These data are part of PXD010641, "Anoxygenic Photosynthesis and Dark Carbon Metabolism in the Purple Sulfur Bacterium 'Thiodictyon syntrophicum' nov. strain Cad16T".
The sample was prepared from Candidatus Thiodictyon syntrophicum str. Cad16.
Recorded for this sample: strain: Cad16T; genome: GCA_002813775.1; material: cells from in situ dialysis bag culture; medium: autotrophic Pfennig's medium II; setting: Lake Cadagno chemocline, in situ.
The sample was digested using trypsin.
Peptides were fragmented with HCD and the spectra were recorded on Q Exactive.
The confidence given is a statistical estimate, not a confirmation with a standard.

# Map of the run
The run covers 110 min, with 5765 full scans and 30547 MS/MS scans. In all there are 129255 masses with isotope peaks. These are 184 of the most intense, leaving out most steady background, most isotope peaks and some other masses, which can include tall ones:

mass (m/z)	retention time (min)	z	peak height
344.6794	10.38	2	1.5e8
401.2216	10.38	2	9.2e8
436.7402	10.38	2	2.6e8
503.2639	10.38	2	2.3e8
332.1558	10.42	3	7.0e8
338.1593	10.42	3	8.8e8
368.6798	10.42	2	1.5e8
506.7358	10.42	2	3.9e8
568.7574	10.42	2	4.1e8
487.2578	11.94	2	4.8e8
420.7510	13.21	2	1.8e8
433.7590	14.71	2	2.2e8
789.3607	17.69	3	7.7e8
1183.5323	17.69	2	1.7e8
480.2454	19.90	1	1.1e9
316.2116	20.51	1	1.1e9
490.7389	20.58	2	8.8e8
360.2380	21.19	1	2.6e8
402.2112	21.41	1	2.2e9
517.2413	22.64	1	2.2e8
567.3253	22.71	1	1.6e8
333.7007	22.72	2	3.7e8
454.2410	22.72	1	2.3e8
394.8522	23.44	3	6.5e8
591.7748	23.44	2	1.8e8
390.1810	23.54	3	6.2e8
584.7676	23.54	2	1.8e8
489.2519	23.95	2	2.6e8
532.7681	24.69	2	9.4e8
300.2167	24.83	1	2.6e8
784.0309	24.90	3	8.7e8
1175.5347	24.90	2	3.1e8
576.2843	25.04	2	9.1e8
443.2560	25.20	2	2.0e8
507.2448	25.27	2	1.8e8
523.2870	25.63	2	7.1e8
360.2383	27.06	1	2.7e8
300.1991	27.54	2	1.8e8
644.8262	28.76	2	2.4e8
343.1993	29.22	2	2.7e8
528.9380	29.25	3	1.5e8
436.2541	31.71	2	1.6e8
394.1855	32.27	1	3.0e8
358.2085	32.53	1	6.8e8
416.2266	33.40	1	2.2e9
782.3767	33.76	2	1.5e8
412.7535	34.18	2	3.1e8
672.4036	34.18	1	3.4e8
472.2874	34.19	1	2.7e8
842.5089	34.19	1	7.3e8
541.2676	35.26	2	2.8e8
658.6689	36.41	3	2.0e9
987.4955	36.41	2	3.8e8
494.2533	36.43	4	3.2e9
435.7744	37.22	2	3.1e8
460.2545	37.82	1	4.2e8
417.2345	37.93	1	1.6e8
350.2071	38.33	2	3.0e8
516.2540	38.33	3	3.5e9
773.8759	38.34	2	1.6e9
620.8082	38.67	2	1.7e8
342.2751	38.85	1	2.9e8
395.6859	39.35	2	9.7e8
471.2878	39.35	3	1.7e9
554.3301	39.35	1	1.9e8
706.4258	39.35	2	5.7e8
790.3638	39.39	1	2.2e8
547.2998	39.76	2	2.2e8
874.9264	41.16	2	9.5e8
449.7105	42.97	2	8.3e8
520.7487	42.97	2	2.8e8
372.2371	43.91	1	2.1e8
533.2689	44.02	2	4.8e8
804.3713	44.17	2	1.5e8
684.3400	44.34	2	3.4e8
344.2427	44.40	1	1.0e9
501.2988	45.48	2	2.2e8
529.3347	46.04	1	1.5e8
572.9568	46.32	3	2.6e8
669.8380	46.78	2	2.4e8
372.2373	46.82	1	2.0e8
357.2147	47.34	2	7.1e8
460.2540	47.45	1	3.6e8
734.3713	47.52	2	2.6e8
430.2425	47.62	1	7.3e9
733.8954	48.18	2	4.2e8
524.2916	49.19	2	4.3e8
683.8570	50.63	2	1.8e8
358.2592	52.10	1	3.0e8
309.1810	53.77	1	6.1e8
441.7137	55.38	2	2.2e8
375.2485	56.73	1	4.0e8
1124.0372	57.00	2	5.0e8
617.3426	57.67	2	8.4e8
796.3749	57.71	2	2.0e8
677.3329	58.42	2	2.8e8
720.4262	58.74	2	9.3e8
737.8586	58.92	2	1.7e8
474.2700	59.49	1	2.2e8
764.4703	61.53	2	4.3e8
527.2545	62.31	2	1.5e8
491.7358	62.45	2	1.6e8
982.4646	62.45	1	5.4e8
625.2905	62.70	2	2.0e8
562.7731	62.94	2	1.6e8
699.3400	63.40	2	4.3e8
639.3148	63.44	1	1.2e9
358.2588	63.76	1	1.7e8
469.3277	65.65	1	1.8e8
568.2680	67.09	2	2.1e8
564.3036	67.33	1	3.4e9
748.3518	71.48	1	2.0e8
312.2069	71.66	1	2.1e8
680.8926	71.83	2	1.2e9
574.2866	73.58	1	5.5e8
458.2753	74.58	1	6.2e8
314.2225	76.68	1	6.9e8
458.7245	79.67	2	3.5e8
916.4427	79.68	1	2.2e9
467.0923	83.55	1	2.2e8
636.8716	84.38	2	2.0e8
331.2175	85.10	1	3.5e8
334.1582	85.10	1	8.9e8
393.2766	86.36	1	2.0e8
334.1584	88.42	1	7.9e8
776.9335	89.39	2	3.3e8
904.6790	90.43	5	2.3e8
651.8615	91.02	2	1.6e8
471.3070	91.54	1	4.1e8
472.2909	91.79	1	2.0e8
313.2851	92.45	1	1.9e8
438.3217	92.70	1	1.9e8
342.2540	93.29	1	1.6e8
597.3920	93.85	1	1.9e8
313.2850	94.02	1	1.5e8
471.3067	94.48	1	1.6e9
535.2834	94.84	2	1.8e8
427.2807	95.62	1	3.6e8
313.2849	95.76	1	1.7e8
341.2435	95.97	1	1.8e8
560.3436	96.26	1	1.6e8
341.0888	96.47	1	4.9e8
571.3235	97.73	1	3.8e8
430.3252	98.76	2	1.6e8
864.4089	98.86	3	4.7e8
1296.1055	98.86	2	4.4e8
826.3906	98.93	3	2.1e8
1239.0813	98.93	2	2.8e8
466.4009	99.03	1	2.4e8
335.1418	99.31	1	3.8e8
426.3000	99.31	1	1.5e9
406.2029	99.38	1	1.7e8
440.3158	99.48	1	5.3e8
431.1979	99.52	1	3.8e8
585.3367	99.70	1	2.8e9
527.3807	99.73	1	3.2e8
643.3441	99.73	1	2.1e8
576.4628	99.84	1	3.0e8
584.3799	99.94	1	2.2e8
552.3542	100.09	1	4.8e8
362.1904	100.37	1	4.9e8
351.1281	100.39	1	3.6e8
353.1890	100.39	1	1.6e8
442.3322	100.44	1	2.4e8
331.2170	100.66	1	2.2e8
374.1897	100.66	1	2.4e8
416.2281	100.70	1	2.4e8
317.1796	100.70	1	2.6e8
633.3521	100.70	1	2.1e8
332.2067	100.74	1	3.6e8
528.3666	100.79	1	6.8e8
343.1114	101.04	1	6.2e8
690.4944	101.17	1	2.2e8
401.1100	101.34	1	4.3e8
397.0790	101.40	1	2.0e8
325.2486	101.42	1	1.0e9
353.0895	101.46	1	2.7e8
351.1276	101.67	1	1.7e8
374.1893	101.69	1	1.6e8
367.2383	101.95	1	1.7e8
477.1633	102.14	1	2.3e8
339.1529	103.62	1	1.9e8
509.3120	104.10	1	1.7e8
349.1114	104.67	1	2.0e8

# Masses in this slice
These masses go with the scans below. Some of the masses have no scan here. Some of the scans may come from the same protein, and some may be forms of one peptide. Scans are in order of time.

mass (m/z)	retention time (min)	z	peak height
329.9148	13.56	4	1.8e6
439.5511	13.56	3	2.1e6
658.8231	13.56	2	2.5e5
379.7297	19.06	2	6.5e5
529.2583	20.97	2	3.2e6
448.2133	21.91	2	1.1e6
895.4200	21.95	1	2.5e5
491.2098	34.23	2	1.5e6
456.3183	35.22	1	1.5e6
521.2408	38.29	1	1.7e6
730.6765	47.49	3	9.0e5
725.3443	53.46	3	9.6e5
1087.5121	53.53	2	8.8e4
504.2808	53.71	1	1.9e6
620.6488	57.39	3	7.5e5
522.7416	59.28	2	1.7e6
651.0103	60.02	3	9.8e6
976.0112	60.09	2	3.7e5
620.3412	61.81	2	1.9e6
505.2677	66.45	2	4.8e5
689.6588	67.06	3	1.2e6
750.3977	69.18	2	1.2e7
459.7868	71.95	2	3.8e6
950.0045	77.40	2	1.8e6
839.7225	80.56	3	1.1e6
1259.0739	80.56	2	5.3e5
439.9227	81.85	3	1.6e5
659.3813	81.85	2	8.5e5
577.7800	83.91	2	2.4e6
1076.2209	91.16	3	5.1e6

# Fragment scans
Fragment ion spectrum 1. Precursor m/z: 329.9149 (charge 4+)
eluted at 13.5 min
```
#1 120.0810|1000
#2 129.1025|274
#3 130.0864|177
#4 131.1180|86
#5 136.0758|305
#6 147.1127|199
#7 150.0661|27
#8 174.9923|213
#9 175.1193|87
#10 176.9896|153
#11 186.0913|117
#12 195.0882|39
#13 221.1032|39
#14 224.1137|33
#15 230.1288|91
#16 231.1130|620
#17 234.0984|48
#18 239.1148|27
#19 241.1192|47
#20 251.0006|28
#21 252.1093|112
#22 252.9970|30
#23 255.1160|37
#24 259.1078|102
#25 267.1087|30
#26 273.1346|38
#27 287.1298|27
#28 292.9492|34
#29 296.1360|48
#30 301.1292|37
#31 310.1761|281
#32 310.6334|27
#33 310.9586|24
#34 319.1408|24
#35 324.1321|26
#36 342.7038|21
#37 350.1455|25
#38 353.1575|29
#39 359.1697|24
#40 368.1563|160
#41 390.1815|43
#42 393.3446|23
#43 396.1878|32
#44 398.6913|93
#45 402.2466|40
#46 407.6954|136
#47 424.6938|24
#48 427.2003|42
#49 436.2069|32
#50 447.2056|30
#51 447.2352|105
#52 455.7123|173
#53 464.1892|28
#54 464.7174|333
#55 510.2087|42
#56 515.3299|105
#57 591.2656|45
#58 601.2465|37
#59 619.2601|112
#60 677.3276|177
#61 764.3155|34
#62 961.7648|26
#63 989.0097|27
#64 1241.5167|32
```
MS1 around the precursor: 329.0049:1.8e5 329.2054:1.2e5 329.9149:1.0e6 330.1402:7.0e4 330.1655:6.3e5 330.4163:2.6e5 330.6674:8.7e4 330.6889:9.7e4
Proposed peptide: IQFGGHTEHYK [0.99]
Source protein: Alpha-1,4 glucan phosphorylase (THSYN_07805, A0A2K8U5L3, Candidatus Thiodictyon)
Annotation: 120.0810 (imm F) | 129.1025 (y1-H2O) | 130.0864 (y1-NH3) | 136.0758 (imm Y) | 147.1127 (y1) | 195.0882 (GH internal) | 221.1032 (HT-H2O internal) | 239.1148 (HT internal) | 252.1093 (GGH internal) | 267.1087 (EH internal) | 273.1346 (HY-CO internal) | 296.1360 (GHT internal) | 301.1292 (HY internal) | 310.1761 (y2) | 350.1455 (HTE-H2O internal) | 353.1575 (GGHT internal) | 359.1697 (y9+++) | 368.1563 (HTE internal) | 398.6913 (y6-H2O++) | 407.6954 (y6++) | 427.2003 (b8-NH3++) | 436.2069 (y7++) | 447.2352 (y3) | 455.7123 (y8-H2O++) | 464.7174 (y8++) | 677.3276 (y5)

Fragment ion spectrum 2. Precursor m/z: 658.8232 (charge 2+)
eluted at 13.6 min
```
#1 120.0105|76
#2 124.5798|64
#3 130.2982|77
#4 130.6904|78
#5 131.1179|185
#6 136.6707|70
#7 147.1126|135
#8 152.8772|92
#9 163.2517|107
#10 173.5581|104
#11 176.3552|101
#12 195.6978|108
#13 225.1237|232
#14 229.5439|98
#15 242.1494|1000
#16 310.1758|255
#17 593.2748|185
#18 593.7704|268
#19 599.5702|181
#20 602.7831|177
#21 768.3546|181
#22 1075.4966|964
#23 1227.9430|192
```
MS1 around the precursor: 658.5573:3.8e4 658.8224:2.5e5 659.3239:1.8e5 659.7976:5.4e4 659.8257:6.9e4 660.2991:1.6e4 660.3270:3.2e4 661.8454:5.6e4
Proposed peptide: IQFGGHTEHYK [0.90]
Source protein: Alpha-1,4 glucan phosphorylase (THSYN_07805, A0A2K8U5L3, Candidatus Thiodictyon)
Annotation: 147.1126 (y1) | 225.1237 (b2-NH3) | 242.1494 (b2) | 310.1758 (y2) | 593.2748 (y10-H2O++) | 593.7704 (y10-NH3++) | 1075.4966 (y9)

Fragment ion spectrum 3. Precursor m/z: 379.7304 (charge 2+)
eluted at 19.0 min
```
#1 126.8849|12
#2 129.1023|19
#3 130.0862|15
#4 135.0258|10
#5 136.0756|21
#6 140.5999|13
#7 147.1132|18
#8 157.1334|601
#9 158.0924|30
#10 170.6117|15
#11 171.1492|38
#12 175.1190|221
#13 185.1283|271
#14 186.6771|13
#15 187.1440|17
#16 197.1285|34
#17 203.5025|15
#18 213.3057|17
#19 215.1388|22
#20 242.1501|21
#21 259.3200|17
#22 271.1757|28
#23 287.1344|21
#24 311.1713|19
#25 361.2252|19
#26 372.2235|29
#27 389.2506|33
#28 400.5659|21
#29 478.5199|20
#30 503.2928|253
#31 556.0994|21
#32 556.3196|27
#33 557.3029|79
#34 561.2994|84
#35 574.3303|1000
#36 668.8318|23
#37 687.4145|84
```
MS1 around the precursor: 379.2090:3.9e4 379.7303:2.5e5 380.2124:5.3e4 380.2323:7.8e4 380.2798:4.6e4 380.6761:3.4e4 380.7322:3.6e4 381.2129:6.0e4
Proposed peptide: ALANTLR [0.99]
Source protein: Alpha-1,4 glucan phosphorylase (THSYN_07805, A0A2K8U5L3, Candidatus Thiodictyon)
Annotation: 157.1334 (a2) | 158.0924 (y1-NH3) | 175.1190 (y1) | 185.1283 (b2) | 187.1440 (TL-CO internal) | 197.1285 (TL-H2O internal) | 215.1388 (TL internal) | 271.1757 (y2-NH3) | 287.1344 (ANT internal) | 372.2235 (y3-NH3) | 389.2506 (y3) | 503.2928 (y4) | 556.3196 (y5-H2O) | 557.3029 (y5-NH3) | 574.3303 (y5) | 687.4145 (y6)

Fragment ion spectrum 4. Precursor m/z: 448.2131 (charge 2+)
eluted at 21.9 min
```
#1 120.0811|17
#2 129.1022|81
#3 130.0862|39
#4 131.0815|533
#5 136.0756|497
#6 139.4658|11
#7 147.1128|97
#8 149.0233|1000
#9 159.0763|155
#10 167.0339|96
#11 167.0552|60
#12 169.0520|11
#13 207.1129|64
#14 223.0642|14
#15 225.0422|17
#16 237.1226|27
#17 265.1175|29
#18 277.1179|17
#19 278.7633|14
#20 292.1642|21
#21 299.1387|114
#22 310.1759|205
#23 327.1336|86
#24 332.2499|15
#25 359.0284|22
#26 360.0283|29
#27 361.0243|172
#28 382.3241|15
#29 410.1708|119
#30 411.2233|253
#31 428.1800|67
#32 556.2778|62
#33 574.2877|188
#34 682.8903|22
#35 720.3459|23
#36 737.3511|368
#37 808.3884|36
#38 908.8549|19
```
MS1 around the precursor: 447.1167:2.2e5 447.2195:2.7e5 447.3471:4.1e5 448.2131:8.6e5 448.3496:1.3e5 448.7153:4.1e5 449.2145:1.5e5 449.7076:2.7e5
Proposed peptide: SAYYTYK [0.99]
Source protein: Alpha-1,4 glucan phosphorylase (THSYN_07805, A0A2K8U5L3, Candidatus Thiodictyon)
Annotation: 129.1022 (y1-H2O) | 130.0862 (y1-NH3) | 131.0815 (a2) | 136.0756 (imm Y) | 147.1128 (y1) | 159.0763 (b2) | 237.1226 (YT-CO internal) | 265.1175 (YT internal) | 292.1642 (y2-H2O) | 299.1387 (YY-CO internal) | 310.1759 (y2) | 327.1336 (YY internal) | 410.1708 (YYT-H2O internal) | 411.2233 (y3) | 428.1800 (YYT internal) | 556.2778 (y4-H2O) | 574.2877 (y4) | 737.3511 (y5) | 808.3884 (y6)

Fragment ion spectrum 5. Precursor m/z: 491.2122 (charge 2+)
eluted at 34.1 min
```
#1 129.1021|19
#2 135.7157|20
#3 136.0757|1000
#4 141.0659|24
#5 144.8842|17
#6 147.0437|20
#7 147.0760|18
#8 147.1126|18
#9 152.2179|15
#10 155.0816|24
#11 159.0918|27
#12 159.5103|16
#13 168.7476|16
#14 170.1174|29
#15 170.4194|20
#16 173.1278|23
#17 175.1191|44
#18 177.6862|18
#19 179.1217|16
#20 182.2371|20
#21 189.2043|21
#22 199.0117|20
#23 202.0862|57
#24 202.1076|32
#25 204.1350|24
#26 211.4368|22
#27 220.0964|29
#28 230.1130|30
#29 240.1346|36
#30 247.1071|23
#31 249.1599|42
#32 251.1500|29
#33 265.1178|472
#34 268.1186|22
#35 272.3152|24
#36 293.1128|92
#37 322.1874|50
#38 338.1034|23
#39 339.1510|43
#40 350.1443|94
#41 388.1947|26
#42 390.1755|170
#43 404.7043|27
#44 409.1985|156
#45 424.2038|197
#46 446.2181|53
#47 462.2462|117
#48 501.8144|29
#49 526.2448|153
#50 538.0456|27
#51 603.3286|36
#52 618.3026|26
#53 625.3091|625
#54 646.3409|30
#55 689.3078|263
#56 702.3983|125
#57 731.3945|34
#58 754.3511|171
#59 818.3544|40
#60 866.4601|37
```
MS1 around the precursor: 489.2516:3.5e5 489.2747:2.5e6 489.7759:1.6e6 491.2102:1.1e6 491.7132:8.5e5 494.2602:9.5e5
Proposed peptide: YEYGM[Oxidation]FR [0.99]
Source protein: Alpha-1,4 glucan phosphorylase (THSYN_07805, A0A2K8U5L3, Candidatus Thiodictyon)
Annotation: 136.0757 (imm Y) | 175.1191 (y1) | 265.1178 (a2) | 293.1128 (b2) | 322.1874 (y2) | 462.2462 (y4-CH4SO) | 526.2448 (y4) | 625.3091 (y5-CH4SO) | 689.3078 (y5) | 754.3511 (y6-CH4SO) | 818.3544 (y6)

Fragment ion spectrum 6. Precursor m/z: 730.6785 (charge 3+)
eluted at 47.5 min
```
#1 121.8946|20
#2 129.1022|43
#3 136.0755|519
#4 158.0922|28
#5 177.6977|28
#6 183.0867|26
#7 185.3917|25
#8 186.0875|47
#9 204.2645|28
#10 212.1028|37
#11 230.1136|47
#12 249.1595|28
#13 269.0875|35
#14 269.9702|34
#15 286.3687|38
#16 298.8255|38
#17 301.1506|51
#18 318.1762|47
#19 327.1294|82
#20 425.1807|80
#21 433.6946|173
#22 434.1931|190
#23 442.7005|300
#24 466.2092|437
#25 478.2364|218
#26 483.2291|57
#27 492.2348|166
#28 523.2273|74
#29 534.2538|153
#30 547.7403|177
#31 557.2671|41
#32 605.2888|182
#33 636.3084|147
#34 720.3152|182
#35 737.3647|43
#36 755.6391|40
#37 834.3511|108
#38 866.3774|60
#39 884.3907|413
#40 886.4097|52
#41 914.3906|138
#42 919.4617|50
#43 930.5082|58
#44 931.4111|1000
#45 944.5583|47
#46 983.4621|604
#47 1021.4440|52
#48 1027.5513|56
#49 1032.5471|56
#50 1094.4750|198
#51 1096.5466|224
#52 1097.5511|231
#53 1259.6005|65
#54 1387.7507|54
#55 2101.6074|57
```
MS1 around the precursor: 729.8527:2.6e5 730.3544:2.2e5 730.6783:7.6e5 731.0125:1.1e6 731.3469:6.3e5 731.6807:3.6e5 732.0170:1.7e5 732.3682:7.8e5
Proposed peptide: NAAEHITM[Oxidation]VLYPNDASENGK [0.99]
Source protein: Alpha-1,4 glucan phosphorylase (THSYN_07805, A0A2K8U5L3, Candidatus Thiodictyon)
Annotation: 129.1022 (y1-H2O) | 136.0755 (imm Y) | 158.0922 (a2) | 186.0875 (b2) | 212.1028 (PN internal) | 301.1506 (y3-NH3) | 318.1762 (y3) | 327.1294 (PND internal) | 433.6946 (b8-H2O++) | 434.1931 (b8-H2O++ iso1) | 442.7005 (b8++) | 466.2092 (y9++) | 483.2291 (b9-H2O++) | 492.2348 (b9++) | 523.2273 (b5) | 534.2538 (y5) | 547.7403 (y10++) | 605.2888 (y6) | 636.3084 (b6) | 720.3152 (y7) | 737.3647 (b7) | 834.3511 (y8) | 866.3774 (b8-H2O) | 884.3907 (b8) | 914.3906 (y9-NH3) | 919.4617 (b9-CH4SO) | 931.4111 (y9) | 983.4621 (b9) | 1032.5471 (b10-CH4SO) | 1094.4750 (y10) | 1096.5466 (b10) | 1097.5511 (b10 iso1) | 1259.6005 (b11)

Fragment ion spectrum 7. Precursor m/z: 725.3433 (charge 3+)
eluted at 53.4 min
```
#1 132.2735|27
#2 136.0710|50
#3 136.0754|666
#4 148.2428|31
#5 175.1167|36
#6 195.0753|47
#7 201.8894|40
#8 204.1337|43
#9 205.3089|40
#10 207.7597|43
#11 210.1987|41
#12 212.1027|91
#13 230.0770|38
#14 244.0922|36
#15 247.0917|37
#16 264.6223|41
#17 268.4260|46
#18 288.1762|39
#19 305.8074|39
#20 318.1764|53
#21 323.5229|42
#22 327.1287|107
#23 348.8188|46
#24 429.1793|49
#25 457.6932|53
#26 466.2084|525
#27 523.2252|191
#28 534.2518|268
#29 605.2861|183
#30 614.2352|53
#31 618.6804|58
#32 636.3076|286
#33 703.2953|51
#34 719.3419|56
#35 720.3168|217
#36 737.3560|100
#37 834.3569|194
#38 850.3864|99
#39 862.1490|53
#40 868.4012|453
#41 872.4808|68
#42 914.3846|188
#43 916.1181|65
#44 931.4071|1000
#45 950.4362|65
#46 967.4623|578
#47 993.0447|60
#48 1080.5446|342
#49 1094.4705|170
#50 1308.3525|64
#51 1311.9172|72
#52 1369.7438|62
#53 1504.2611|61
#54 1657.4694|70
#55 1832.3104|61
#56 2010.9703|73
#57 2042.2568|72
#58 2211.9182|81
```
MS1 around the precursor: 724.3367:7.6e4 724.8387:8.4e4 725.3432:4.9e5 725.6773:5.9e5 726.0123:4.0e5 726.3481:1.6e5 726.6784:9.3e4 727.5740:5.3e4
Against scan 6, this peptide measures about 16.01 Da lighter. The peaks in common include scan 6's y3, y5, y6, y7, y8, y9, y9++ and y10. Moved by the same mass: scan 6's b8 to 868.4012, b9 to 967.4623, b10 to 1080.5446.
Proposed peptide: NAAEHITMVLYPNDASENGK [0.99]
Source protein: Alpha-1,4 glucan phosphorylase (THSYN_07805, A0A2K8U5L3, Candidatus Thiodictyon)
Annotation: 136.0754 (imm Y) | 204.1337 (y2) | 212.1027 (PN internal) | 230.0770 (ND internal) | 244.0922 (EN internal) | 318.1764 (y3) | 327.1287 (PND internal) | 457.6932 (y9-NH3++) | 466.2084 (y9++) | 523.2252 (b5) | 534.2518 (y5) | 605.2861 (y6) | 636.3076 (b6) | 703.2953 (y7-NH3) | 719.3419 (y13++) | 720.3168 (y7) | 737.3560 (b7) | 834.3569 (y8) | 850.3864 (b8-H2O) | 868.4012 (b8) | 914.3846 (y9-NH3) | 931.4071 (y9) | 950.4362 (b9-NH3) | 967.4623 (b9) | 1080.5446 (b10) | 1094.4705 (y10)

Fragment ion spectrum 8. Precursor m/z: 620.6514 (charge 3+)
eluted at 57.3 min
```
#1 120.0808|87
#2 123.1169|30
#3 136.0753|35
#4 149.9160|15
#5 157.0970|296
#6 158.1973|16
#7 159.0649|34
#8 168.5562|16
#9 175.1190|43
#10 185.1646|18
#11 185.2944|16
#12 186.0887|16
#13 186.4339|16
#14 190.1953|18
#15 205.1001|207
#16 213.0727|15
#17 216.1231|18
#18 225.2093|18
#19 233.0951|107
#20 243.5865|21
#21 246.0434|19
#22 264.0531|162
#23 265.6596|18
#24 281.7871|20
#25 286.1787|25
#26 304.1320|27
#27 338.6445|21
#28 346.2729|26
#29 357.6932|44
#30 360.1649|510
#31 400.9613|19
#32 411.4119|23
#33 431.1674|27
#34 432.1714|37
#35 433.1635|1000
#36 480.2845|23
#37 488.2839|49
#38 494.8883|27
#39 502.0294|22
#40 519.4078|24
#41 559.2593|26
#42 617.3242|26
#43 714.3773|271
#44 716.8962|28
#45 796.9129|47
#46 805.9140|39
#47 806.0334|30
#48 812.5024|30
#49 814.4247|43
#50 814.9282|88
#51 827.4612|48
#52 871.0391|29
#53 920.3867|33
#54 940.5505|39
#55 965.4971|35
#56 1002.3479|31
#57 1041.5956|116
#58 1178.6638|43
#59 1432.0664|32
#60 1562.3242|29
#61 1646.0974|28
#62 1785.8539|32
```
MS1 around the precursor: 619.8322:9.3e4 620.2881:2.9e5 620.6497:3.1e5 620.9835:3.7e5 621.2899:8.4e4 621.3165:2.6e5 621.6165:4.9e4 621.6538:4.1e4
Proposed peptide: TMAYTNHTLLPEALER [0.99]
Source protein: Alpha-1,4 glucan phosphorylase (THSYN_07805, A0A2K8U5L3, Candidatus Thiodictyon)
Annotation: 136.0753 (imm Y) | 175.1190 (y1) | 205.1001 (a2) | 233.0951 (b2) | 304.1320 (b3) | 357.6932 (y6++) | 488.2839 (y4) | 617.3242 (y5) | 714.3773 (y6) | 805.9140 (y14-NH3++) | 814.4247 (y14++) | 827.4612 (y7) | 920.3867 (b8) | 940.5505 (y8) | 1041.5956 (y9)

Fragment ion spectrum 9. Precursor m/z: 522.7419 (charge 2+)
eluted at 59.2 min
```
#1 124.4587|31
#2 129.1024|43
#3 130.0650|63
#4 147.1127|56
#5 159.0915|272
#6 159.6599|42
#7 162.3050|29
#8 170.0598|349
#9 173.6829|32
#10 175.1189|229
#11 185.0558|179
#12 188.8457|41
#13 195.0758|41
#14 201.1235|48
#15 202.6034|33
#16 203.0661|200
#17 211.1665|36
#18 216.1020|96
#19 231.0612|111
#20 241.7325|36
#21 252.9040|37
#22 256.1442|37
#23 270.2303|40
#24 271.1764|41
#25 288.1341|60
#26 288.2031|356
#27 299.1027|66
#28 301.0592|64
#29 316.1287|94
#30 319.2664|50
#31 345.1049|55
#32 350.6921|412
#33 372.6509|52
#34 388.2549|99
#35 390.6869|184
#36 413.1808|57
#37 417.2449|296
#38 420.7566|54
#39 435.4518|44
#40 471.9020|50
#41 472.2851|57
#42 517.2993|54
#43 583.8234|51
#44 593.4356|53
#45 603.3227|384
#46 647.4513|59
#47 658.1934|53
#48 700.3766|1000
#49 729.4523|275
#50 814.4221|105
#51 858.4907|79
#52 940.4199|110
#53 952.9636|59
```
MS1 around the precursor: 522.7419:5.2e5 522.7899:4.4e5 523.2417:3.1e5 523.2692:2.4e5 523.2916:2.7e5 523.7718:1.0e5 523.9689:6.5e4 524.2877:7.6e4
Proposed peptide: DDNPWELR [0.99]
Source protein: Alpha-1,4 glucan phosphorylase (THSYN_07805, A0A2K8U5L3, Candidatus Thiodictyon)
Annotation: 159.0915 (imm W) | 175.1189 (y1) | 203.0661 (a2) | 231.0612 (b2) | 271.1764 (y2-NH3) | 288.2031 (y2) | 345.1049 (b3) | 350.6921 (y5++) | 413.1808 (PWE internal) | 417.2449 (y3) | 603.3227 (y4) | 700.3766 (y5) | 814.4221 (y6)
Another precursor seems to contribute: WEVIEAGLK (2+, m/z 522.79): 147.1127 (y1) | 316.1287 (b2) | 388.2549 (y4) | 517.2993 (y5) | 729.4523 (y7) | 858.4907 (y8)

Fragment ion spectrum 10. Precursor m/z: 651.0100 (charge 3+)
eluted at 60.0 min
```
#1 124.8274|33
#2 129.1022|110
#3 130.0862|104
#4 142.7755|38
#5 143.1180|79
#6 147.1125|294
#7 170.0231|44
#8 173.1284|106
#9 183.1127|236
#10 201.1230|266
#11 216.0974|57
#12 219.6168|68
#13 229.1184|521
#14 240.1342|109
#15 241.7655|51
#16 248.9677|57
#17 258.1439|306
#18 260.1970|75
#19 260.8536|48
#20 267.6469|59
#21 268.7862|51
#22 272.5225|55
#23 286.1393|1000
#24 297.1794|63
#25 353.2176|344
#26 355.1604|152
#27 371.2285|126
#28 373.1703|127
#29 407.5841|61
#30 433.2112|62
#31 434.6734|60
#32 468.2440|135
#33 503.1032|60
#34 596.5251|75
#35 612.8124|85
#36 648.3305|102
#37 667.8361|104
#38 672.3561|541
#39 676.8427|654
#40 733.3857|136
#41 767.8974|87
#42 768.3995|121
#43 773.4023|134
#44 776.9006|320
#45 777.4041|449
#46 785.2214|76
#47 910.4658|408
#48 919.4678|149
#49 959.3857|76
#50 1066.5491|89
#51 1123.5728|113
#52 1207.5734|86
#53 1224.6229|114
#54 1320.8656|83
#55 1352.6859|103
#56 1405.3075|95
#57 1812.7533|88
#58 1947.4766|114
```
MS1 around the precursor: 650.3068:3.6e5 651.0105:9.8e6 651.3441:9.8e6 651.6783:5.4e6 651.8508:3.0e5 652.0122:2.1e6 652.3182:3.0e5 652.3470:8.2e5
Proposed peptide: IDGLSLGATGGVHTPEDAIK [0.99]
Source protein: Dihydroorotate dehydrogenase (THSYN_04345, A0A2K8U3V3, Candidatus Thiodictyon)
Annotation: 129.1022 (y1-H2O) | 130.0862 (y1-NH3) | 147.1125 (y1) | 201.1230 (a2) | 216.0974 (TGG internal) | 229.1184 (b2) | 258.1439 (a3) | 260.1970 (y2) | 286.1393 (b3) | 371.2285 (GLSL internal) | 373.1703 (DGLS internal) | 468.2440 (b5-H2O) | 612.8124 (y12++) | 648.3305 (y13++) | 667.8361 (y14-H2O++) | 672.3561 (y6) | 676.8427 (y14++) | 733.3857 (y15++) | 767.8974 (y16-H2O++) | 768.3995 (y16-H2O++ iso1) | 773.4023 (y7) | 776.9006 (y16++) | 777.4041 (y16++ iso1) | 910.4658 (y8) | 919.4678 (y19++) | 1066.5491 (y10) | 1123.5728 (y11) | 1224.6229 (y12) | 1352.6859 (y14)

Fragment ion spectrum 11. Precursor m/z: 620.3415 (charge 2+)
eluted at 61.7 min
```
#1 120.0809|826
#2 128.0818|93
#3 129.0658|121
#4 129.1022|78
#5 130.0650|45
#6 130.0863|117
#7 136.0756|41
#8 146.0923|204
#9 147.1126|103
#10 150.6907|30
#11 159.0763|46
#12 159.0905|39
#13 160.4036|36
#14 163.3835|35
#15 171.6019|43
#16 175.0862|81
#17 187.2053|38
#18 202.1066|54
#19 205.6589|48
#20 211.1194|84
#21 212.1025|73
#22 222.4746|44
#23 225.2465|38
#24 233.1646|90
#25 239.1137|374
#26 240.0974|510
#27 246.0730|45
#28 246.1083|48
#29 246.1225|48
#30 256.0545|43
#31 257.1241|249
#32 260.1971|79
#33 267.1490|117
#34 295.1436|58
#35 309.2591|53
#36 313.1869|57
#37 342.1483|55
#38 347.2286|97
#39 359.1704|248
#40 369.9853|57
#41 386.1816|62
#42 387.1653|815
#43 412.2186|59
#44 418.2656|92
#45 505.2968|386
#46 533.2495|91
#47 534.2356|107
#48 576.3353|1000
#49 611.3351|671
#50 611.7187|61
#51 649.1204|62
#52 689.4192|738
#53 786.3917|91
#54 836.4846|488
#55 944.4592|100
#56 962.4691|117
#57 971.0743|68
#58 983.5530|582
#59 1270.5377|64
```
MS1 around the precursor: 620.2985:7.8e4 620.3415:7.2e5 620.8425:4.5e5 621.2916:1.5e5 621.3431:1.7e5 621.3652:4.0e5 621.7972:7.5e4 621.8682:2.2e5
Proposed peptide: QQFFLASASIK [0.99]
Source protein: Alpha-1,4 glucan phosphorylase (THSYN_07805, A0A2K8U5L3, Candidatus Thiodictyon)
Annotation: 120.0809 (imm F) | 129.1022 (y1-H2O) | 130.0863 (y1-NH3) | 147.1126 (y1) | 159.0763 (AS internal) | 239.1137 (b2-H2O) | 240.0974 (b2-NH3) | 246.1083 (SAS internal) | 257.1241 (b2) | 260.1971 (y2) | 267.1490 (FF-CO internal) | 295.1436 (FF internal) | 347.2286 (y3) | 386.1816 (b3-H2O) | 387.1653 (b3-NH3) | 418.2656 (y4) | 505.2968 (y5) | 533.2495 (b4-H2O) | 534.2356 (b4-NH3) | 576.3353 (y6) | 611.3351 (prec-H2O++) | 689.4192 (y7) | 836.4846 (y8) | 962.4691 (b9-H2O) | 983.5530 (y9)

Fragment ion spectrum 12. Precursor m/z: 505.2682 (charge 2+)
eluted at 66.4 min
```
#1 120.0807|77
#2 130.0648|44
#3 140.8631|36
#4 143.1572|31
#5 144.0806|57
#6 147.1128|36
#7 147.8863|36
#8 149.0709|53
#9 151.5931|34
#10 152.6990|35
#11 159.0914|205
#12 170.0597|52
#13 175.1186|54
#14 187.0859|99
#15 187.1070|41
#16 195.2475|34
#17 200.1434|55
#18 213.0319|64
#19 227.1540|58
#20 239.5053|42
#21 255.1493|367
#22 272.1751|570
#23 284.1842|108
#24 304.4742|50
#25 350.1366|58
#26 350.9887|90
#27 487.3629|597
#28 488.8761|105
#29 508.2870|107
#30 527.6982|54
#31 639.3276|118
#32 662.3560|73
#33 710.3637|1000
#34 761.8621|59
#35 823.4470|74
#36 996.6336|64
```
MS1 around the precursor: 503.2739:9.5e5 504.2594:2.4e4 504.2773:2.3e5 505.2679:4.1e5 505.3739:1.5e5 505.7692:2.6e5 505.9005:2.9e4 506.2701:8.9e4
Proposed peptide: WIAMLYGR [0.99]
Source protein: Dihydroorotate dehydrogenase (THSYN_04345, A0A2K8U3V3, Candidatus Thiodictyon)
Annotation: 159.0914 (imm W) | 175.1186 (y1) | 272.1751 (a2) | 508.2870 (y4) | 639.3276 (y5) | 710.3637 (y6) | 823.4470 (y7)

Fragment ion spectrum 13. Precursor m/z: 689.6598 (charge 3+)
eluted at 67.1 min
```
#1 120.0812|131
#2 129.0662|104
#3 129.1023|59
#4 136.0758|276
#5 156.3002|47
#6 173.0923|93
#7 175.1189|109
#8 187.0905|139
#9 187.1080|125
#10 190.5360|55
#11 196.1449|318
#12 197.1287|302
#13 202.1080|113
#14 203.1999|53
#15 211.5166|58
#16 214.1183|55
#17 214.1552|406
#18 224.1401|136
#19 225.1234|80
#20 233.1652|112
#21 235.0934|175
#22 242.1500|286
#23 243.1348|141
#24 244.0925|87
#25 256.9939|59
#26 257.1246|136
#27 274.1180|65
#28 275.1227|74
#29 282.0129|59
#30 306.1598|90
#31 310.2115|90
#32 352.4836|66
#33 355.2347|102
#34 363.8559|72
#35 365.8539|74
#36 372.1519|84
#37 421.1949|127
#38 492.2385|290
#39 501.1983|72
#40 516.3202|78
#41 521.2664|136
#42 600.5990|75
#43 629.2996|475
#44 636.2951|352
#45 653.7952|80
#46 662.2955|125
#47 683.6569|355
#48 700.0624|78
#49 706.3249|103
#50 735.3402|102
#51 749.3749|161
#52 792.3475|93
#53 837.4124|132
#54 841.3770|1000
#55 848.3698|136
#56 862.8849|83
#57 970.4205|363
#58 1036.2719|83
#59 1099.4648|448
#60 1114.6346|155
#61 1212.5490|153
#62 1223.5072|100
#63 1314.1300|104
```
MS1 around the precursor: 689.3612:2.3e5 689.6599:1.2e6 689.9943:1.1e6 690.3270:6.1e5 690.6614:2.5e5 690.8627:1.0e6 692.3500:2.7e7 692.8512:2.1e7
Proposed peptide: QLIEDGAQLEEPDHWMR [0.99]
Source protein: Alpha-1,4 glucan phosphorylase (THSYN_07805, A0A2K8U5L3, Candidatus Thiodictyon)
Annotation: 129.0662 (GA internal) | 175.1189 (y1) | 214.1552 (a2) | 224.1401 (b2-H2O) | 225.1234 (b2-NH3) | 242.1500 (b2) | 243.1348 (IE internal) | 244.0925 (DGA internal) | 257.1246 (GAQ internal) | 306.1598 (y2) | 355.2347 (b3) | 372.1519 (DGAQ internal) | 421.1949 (y6++) | 492.2385 (y3) | 629.2996 (y4) | 662.2955 (y10-NH3++) | 683.6569 (prec-H2O+++) | 706.3249 (y11++) | 792.3475 (y13++) | 837.4124 (b8-H2O) | 841.3770 (y6) | 970.4205 (y7) | 1099.4648 (y8) | 1212.5490 (y9)

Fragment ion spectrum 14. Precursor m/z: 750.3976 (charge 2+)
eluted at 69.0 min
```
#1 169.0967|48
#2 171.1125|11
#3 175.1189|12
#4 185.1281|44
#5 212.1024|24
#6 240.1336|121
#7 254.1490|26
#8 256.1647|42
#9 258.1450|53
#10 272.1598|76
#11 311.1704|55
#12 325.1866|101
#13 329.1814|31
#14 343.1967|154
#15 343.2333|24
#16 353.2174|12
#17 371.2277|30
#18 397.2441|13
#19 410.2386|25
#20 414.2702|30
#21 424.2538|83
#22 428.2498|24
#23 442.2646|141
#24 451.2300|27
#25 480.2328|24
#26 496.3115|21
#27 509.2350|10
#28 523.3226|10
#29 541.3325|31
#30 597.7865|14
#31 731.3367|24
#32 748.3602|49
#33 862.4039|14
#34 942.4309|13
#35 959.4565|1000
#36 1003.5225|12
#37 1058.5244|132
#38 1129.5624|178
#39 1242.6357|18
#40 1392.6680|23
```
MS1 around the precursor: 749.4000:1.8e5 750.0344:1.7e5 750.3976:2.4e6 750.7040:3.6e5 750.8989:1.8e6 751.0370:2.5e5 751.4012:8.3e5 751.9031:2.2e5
Proposed peptide: VSALAVPNPAEFER [0.99]
Source protein: Dihydroorotate dehydrogenase (THSYN_04345, A0A2K8U3V3, Candidatus Thiodictyon)
Annotation: 169.0967 (b2-H2O) | 171.1125 (AV internal) | 175.1189 (y1) | 185.1281 (AL internal) | 212.1024 (PN internal) | 240.1336 (b3-H2O) | 254.1490 (SAL-H2O internal) | 256.1647 (ALA internal) | 258.1450 (b3) | 272.1598 (SAL internal) | 311.1704 (VPN internal) | 343.1967 (SALA internal) | 343.2333 (a4) | 353.2174 (b4-H2O) | 371.2277 (b4) | 414.2702 (a5) | 424.2538 (b5-H2O) | 442.2646 (b5) | 451.2300 (y3) | 480.2328 (y8++) | 509.2350 (PNPAE internal) | 523.3226 (b6-H2O) | 541.3325 (b6) | 731.3367 (y6-NH3) | 748.3602 (y6) | 862.4039 (y7) | 942.4309 (y8-NH3) | 959.4565 (y8) | 1058.5244 (y9) | 1129.5624 (y10) | 1242.6357 (y11)

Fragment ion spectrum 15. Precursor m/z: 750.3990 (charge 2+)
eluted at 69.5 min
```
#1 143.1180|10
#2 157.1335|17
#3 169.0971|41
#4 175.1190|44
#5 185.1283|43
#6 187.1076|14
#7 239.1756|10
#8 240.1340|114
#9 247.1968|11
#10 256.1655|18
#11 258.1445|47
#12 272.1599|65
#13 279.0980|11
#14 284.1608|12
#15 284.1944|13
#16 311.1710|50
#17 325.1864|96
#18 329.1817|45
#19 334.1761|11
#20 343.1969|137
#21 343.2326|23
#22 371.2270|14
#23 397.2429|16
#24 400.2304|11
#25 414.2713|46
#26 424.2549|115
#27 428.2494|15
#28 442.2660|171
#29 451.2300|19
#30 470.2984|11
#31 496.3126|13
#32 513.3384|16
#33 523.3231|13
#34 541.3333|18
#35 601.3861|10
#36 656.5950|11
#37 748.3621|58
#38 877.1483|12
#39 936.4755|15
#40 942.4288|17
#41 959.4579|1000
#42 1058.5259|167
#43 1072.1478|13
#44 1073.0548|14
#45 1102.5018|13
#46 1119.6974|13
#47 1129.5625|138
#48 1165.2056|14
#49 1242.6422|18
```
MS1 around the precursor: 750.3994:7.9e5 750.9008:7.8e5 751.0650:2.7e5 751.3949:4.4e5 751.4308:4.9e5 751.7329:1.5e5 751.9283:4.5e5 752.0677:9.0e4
The same precursor as scan 14. Recurring here: that scan's b6, y1, y3, y6, y8, y9, y10 and y11.
Proposed peptide: VSALAVPNPAEFER [0.99]
Source protein: Dihydroorotate dehydrogenase (THSYN_04345, A0A2K8U3V3, Candidatus Thiodictyon)
Annotation: 157.1335 (AL-CO internal) | 169.0971 (b2-H2O) | 175.1190 (y1) | 185.1283 (AL internal) | 187.1076 (b2) | 240.1340 (b3-H2O) | 256.1655 (ALA internal) | 258.1445 (b3) | 272.1599 (SAL internal) | 284.1944 (LAV internal) | 311.1710 (VPN internal) | 343.1969 (SALA internal) | 343.2326 (a4) | 371.2270 (b4) | 414.2713 (a5) | 424.2549 (b5-H2O) | 442.2660 (b5) | 451.2300 (y3) | 513.3384 (a6) | 523.3231 (b6-H2O) | 541.3333 (b6) | 748.3621 (y6) | 942.4288 (y8-NH3) | 959.4579 (y8) | 1058.5259 (y9) | 1129.5625 (y10) | 1242.6422 (y11)

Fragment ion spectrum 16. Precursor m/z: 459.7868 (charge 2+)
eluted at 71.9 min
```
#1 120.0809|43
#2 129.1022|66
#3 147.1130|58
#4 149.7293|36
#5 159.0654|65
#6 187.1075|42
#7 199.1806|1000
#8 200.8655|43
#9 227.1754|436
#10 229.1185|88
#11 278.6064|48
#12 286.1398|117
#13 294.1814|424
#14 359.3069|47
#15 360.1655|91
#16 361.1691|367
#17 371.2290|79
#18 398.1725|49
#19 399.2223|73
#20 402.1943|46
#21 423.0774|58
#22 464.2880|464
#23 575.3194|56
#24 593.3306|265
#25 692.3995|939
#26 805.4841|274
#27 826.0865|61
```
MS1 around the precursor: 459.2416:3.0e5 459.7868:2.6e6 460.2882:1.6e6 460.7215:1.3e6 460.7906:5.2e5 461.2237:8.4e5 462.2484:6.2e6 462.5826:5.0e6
Proposed peptide: LLVEGLFK [0.99]
Source protein: Alpha-1,4 glucan phosphorylase (THSYN_07805, A0A2K8U5L3, Candidatus Thiodictyon)
Annotation: 120.0809 (imm F) | 129.1022 (y1-H2O) | 147.1130 (y1) | 199.1806 (a2) | 227.1754 (b2) | 229.1185 (VE internal) | 286.1398 (VEG internal) | 294.1814 (y2) | 399.2223 (LVEG internal) | 464.2880 (y4) | 575.3194 (y5-H2O) | 593.3306 (y5) | 692.3995 (y6) | 805.4841 (y7)

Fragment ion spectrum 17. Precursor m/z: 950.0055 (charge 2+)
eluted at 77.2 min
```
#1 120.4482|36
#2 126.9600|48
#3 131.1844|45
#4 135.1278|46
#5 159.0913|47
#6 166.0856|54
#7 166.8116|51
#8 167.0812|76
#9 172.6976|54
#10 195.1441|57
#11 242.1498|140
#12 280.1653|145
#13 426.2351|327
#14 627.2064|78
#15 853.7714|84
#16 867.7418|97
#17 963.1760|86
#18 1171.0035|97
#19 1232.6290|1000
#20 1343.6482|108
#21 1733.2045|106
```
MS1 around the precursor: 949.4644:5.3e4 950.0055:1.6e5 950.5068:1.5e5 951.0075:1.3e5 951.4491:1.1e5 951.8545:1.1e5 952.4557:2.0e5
Proposed peptide: LQPSLQPSTSADALLAMR [0.60]
Source protein: Dihydroorotate dehydrogenase (THSYN_04345, A0A2K8U3V3, Candidatus Thiodictyon), if the peptide is right
Annotation: 242.1498 (b2) | 426.2351 (b4) | 1232.6290 (y12) | 1343.6482 (y13-NH3)

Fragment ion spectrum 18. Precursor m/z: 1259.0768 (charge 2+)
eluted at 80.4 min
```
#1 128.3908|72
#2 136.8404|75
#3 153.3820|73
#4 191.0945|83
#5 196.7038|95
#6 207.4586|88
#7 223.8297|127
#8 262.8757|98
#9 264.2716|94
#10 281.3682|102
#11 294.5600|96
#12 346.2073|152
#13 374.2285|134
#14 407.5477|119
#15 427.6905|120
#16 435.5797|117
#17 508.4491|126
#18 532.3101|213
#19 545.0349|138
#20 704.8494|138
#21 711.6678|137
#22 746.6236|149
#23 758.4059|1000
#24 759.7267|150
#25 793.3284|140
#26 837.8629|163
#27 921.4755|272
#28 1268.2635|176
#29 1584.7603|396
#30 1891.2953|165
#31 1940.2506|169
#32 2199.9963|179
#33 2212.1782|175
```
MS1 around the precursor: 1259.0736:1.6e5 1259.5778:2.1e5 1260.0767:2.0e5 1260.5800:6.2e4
Proposed peptide: AAATDEFDLGEFNAGSYPESVAQK [0.60]
Source protein: Alpha-1,4 glucan phosphorylase (THSYN_07805, A0A2K8U5L3, Candidatus Thiodictyon), if the peptide is right
Annotation: 346.2073 (y3) | 532.3101 (y5) | 758.4059 (y7) | 921.4755 (y8)

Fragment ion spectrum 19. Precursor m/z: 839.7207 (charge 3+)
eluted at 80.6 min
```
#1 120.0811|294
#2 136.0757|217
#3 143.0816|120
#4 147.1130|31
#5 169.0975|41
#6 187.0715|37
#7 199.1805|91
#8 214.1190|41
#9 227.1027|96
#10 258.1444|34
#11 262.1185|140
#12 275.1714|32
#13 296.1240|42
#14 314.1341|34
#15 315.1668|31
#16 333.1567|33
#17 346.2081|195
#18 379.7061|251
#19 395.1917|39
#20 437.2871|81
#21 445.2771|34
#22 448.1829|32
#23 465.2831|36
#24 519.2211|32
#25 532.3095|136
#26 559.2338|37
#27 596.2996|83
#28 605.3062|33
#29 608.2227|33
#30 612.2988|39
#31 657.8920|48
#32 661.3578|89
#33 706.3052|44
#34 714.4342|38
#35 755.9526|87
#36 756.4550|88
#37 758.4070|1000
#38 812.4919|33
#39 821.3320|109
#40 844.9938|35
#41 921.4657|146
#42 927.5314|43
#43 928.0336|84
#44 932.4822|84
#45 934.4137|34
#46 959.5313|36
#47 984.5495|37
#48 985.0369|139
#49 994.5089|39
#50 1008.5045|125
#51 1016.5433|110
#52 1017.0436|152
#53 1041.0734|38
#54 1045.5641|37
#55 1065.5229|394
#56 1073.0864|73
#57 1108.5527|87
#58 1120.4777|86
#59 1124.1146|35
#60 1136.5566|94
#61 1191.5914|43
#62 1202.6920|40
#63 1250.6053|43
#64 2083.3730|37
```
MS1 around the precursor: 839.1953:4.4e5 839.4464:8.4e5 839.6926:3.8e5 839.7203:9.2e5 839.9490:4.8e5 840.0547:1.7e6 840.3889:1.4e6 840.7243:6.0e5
Proposed peptide: AAATDEFDLGEFNAGSYPESVAQK [0.99]
Source protein: Alpha-1,4 glucan phosphorylase (THSYN_07805, A0A2K8U5L3, Candidatus Thiodictyon)
Annotation: 120.0811 (imm F) | 136.0757 (imm Y) | 143.0816 (b2) | 147.1130 (y1) | 187.0715 (GE internal) | 214.1190 (b3) | 227.1027 (PE internal) | 258.1444 (y2-NH3) | 262.1185 (FN internal) | 275.1714 (y2) | 296.1240 (PES-H2O internal) | 314.1341 (PES internal) | 315.1668 (b4) | 333.1567 (FNA internal) | 346.2081 (y3) | 379.7061 (y7++) | 445.2771 (y4) | 448.1829 (GEFN internal) | 532.3095 (y5) | 559.2338 (b6) | 612.2988 (PESVAQ internal) | 661.3578 (y6) | 706.3052 (b7) | 758.4070 (y7) | 821.3320 (b8) | 921.4657 (y8) | 934.4137 (b9) | 1008.5045 (y9) | 1065.5229 (y10) | 1120.4777 (b11) | 1136.5566 (y11) | 1250.6053 (y12)

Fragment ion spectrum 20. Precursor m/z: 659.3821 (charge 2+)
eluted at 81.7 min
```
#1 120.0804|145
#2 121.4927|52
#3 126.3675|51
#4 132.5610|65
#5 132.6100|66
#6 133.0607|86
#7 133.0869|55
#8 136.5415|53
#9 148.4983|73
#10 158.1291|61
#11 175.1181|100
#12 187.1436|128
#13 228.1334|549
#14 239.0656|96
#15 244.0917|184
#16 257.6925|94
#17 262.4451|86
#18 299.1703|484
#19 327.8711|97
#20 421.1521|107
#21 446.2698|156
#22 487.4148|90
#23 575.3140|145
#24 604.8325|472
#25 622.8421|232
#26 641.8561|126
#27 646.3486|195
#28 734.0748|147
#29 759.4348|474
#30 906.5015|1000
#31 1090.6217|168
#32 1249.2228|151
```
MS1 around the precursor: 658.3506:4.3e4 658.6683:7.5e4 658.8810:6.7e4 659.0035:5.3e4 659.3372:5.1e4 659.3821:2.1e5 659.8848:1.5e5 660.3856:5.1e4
Proposed peptide: INALFLAEVATR [0.99]
Source protein: Alpha-1,4 glucan phosphorylase (THSYN_07805, A0A2K8U5L3, Candidatus Thiodictyon)
Annotation: 120.0804 (imm F) | 175.1181 (y1) | 228.1334 (b2) | 299.1703 (b3) | 446.2698 (y4) | 575.3140 (y5) | 646.3486 (y6) | 759.4348 (y7) | 906.5015 (y8) | 1090.6217 (y10)

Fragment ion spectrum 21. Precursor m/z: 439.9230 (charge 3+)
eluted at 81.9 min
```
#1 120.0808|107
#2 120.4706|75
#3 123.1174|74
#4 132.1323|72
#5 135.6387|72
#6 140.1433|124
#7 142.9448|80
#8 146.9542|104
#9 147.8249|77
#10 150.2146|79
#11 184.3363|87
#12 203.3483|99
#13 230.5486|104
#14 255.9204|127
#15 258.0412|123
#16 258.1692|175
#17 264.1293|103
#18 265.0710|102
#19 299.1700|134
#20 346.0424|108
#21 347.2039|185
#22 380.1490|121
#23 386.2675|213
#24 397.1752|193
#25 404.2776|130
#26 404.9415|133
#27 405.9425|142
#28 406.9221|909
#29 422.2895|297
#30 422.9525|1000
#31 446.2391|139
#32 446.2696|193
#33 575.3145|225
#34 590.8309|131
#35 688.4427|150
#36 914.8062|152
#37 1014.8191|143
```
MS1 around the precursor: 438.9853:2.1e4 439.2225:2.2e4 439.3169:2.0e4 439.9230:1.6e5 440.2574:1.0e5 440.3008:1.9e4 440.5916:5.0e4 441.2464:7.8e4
Same neutral mass as scan 20, in a different charge state and at about the same time. Recurring here: scan 20's b3, y4 and y5.
Proposed peptide: INALFLAEVATR [0.90]
Source protein: Alpha-1,4 glucan phosphorylase (THSYN_07805, A0A2K8U5L3, Candidatus Thiodictyon)
Annotation: 120.0808 (imm F) | 299.1700 (b3) | 347.2039 (y3) | 446.2696 (y4) | 575.3145 (y5)

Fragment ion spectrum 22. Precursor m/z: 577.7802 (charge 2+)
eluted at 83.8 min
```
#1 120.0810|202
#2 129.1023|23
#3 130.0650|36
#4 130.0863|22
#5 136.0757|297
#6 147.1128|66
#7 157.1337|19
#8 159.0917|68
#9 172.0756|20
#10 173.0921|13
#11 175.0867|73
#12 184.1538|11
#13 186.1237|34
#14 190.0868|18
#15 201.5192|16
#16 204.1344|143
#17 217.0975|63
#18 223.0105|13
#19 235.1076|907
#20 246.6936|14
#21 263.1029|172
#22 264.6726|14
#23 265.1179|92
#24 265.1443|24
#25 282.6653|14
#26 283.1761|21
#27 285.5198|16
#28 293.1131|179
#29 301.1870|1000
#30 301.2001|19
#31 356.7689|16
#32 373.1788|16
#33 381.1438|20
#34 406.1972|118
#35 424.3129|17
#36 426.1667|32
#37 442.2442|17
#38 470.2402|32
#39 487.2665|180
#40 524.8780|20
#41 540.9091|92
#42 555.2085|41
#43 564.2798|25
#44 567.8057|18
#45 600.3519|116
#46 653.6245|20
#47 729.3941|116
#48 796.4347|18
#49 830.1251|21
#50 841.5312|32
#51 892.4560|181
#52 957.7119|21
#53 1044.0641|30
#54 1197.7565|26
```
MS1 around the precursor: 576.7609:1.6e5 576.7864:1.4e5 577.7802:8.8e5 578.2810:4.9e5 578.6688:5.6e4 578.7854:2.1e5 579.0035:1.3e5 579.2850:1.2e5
Proposed peptide: DFYELWPGK [0.99]
Source protein: Alpha-1,4 glucan phosphorylase (THSYN_07805, A0A2K8U5L3, Candidatus Thiodictyon)
Annotation: 120.0810 (imm F) | 129.1023 (y1-H2O) | 130.0863 (y1-NH3) | 136.0757 (imm Y) | 147.1128 (y1) | 159.0917 (imm W) | 186.1237 (y2-H2O) | 204.1344 (y2) | 235.1076 (a2) | 263.1029 (b2) | 265.1179 (YE-CO internal) | 283.1761 (y3-H2O) | 293.1131 (YE internal) | 301.1870 (y3) | 406.1972 (YEL internal) | 426.1667 (b3) | 470.2402 (y4-NH3) | 487.2665 (y4) | 555.2085 (b4) | 600.3519 (y5) | 729.3941 (y6) | 892.4560 (y7)

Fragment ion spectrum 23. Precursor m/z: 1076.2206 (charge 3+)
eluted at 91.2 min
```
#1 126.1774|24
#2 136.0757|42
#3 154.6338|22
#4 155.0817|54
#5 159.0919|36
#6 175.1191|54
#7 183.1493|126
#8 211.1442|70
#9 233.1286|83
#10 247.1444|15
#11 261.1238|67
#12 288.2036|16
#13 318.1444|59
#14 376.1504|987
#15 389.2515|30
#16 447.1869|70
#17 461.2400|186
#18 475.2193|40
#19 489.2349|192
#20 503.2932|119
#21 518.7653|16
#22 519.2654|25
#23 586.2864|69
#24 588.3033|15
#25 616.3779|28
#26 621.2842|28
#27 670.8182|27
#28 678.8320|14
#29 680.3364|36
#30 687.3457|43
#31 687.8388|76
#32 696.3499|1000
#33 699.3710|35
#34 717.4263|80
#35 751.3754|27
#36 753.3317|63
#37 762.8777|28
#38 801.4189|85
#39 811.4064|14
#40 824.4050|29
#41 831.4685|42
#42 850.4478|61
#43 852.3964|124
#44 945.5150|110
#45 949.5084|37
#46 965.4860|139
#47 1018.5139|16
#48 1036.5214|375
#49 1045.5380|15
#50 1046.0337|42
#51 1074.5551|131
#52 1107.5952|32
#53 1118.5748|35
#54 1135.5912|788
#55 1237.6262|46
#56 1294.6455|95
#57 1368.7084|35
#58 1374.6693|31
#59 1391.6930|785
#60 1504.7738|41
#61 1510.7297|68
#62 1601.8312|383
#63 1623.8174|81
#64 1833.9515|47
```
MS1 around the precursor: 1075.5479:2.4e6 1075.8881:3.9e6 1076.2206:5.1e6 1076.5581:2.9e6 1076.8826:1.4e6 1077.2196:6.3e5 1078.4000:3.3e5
Proposed peptide: WVNTHDVLAVPYDIPIPGYENNTINTLR as its M+2 isotope [0.99]
Source protein: Alpha-1,4 glucan phosphorylase (THSYN_07805, A0A2K8U5L3, Candidatus Thiodictyon)
Annotation: 136.0757 (imm Y) | 155.0817 (PG internal) | 159.0919 (imm W) | 175.1191 (y1) | 183.1493 (IP-CO internal) | 211.1442 (IP internal) | 233.1286 (PY-CO internal) | 261.1238 (PY internal) | 288.2036 (y2) | 318.1444 (PGY internal) | 376.1504 (PYD internal) | 389.2515 (y3) | 447.1869 (PGYE internal) | 475.2193 (VPYD internal) | 489.2349 (PYDI internal) | 503.2932 (y4) | 518.7653 (b9++) | 519.2654 (b9++ iso1) | 586.2864 (PYDIP internal) | 616.3779 (y5) | 621.2842 (b5-NH3) | 687.3457 (y12-H2O++) | 687.8388 (y12-NH3++) | 696.3499 (y12++) | 699.3710 (PYDIPI internal) | 717.4263 (y6) | 753.3317 (b6) | 801.4189 (y14++) | 824.4050 (a7) | 831.4685 (y7) | 852.3964 (b7) | 945.5150 (y8) | 965.4860 (b8) | 1018.5139 (b9-H2O) | 1036.5214 (b9) | 1045.5380 (y18++) | 1046.0337 (y18++ iso1) | 1074.5551 (y9) | 1107.5952 (a10) | 1135.5912 (b10) | 1237.6262 (y10) | 1294.6455 (y11) | 1374.6693 (y12-NH3) | 1391.6930 (y12) | 1504.7738 (y13) | 1510.7297 (b13) | 1601.8312 (y14) | 1623.8174 (b14) | 1833.9515 (b16)

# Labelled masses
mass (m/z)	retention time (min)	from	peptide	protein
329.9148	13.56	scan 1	IQFGGHTEHYK	Alpha-1,4 glucan phosphorylase (A0A2K8U5L3)
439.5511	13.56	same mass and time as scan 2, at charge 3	IQFGGHTEHYK	Alpha-1,4 glucan phosphorylase (A0A2K8U5L3)
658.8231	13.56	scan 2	IQFGGHTEHYK	Alpha-1,4 glucan phosphorylase (A0A2K8U5L3)
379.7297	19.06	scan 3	ALANTLR	Alpha-1,4 glucan phosphorylase (A0A2K8U5L3)
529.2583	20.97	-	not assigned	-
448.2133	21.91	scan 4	SAYYTYK	Alpha-1,4 glucan phosphorylase (A0A2K8U5L3)
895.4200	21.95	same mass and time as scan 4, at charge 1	SAYYTYK	Alpha-1,4 glucan phosphorylase (A0A2K8U5L3)
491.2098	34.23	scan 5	YEYGM[Oxidation]FR	Alpha-1,4 glucan phosphorylase (A0A2K8U5L3)
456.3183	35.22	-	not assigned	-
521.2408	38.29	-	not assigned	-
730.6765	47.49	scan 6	NAAEHITM[Oxidation]VLYPNDASENGK	Alpha-1,4 glucan phosphorylase (A0A2K8U5L3)
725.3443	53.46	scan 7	NAAEHITMVLYPNDASENGK	Alpha-1,4 glucan phosphorylase (A0A2K8U5L3)
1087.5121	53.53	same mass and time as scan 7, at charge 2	NAAEHITMVLYPNDASENGK	Alpha-1,4 glucan phosphorylase (A0A2K8U5L3)
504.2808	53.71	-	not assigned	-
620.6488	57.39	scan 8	TMAYTNHTLLPEALER	Alpha-1,4 glucan phosphorylase (A0A2K8U5L3)
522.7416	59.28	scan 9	DDNPWELR	Alpha-1,4 glucan phosphorylase (A0A2K8U5L3)
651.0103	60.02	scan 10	IDGLSLGATGGVHTPEDAIK	Dihydroorotate dehydrogenase (A0A2K8U3V3)
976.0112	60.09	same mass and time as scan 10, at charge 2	IDGLSLGATGGVHTPEDAIK	Dihydroorotate dehydrogenase (A0A2K8U3V3)
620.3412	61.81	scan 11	QQFFLASASIK	Alpha-1,4 glucan phosphorylase (A0A2K8U5L3)
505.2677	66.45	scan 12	WIAMLYGR	Dihydroorotate dehydrogenase (A0A2K8U3V3)
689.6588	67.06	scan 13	QLIEDGAQLEEPDHWMR	Alpha-1,4 glucan phosphorylase (A0A2K8U5L3)
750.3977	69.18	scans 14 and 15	VSALAVPNPAEFER	Dihydroorotate dehydrogenase (A0A2K8U3V3)
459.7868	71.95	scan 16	LLVEGLFK	Alpha-1,4 glucan phosphorylase (A0A2K8U5L3)
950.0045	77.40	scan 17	LQPSLQPSTSADALLAMR (uncertain)	Dihydroorotate dehydrogenase (A0A2K8U3V3), if the peptide is right
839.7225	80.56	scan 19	AAATDEFDLGEFNAGSYPESVAQK	Alpha-1,4 glucan phosphorylase (A0A2K8U5L3)
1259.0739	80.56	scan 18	AAATDEFDLGEFNAGSYPESVAQK (uncertain)	Alpha-1,4 glucan phosphorylase (A0A2K8U5L3), if the peptide is right
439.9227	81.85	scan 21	INALFLAEVATR	Alpha-1,4 glucan phosphorylase (A0A2K8U5L3)
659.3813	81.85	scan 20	INALFLAEVATR	Alpha-1,4 glucan phosphorylase (A0A2K8U5L3)
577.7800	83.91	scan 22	DFYELWPGK	Alpha-1,4 glucan phosphorylase (A0A2K8U5L3)
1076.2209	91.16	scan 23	WVNTHDVLAVPYDIPIPGYENNTINTLR as its M+2 isotope	Alpha-1,4 glucan phosphorylase (A0A2K8U5L3)

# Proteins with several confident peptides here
- Scans 1, 2, 3, 4, 5, 6, 7, 8, 9, 11, 13, 16, 19, 20, 21, 22 and 23: 14 peptides of Alpha-1,4 glucan phosphorylase (THSYN_07805, A0A2K8U5L3, Candidatus Thiodictyon). These scans cover residues 51-64, 165-196, 204-214, 224-251, 255-298, 304-314, 373-388, 408-419 and 464-480 of its 838 residues. Scan 18 may belong here too.
- Scans 10, 12, 14 and 15: 3 peptides of Dihydroorotate dehydrogenase (THSYN_04345, A0A2K8U3V3, Candidatus Thiodictyon). These scans cover residues 231-258 and 307-320 of its 338 residues. Scan 17 may belong here too.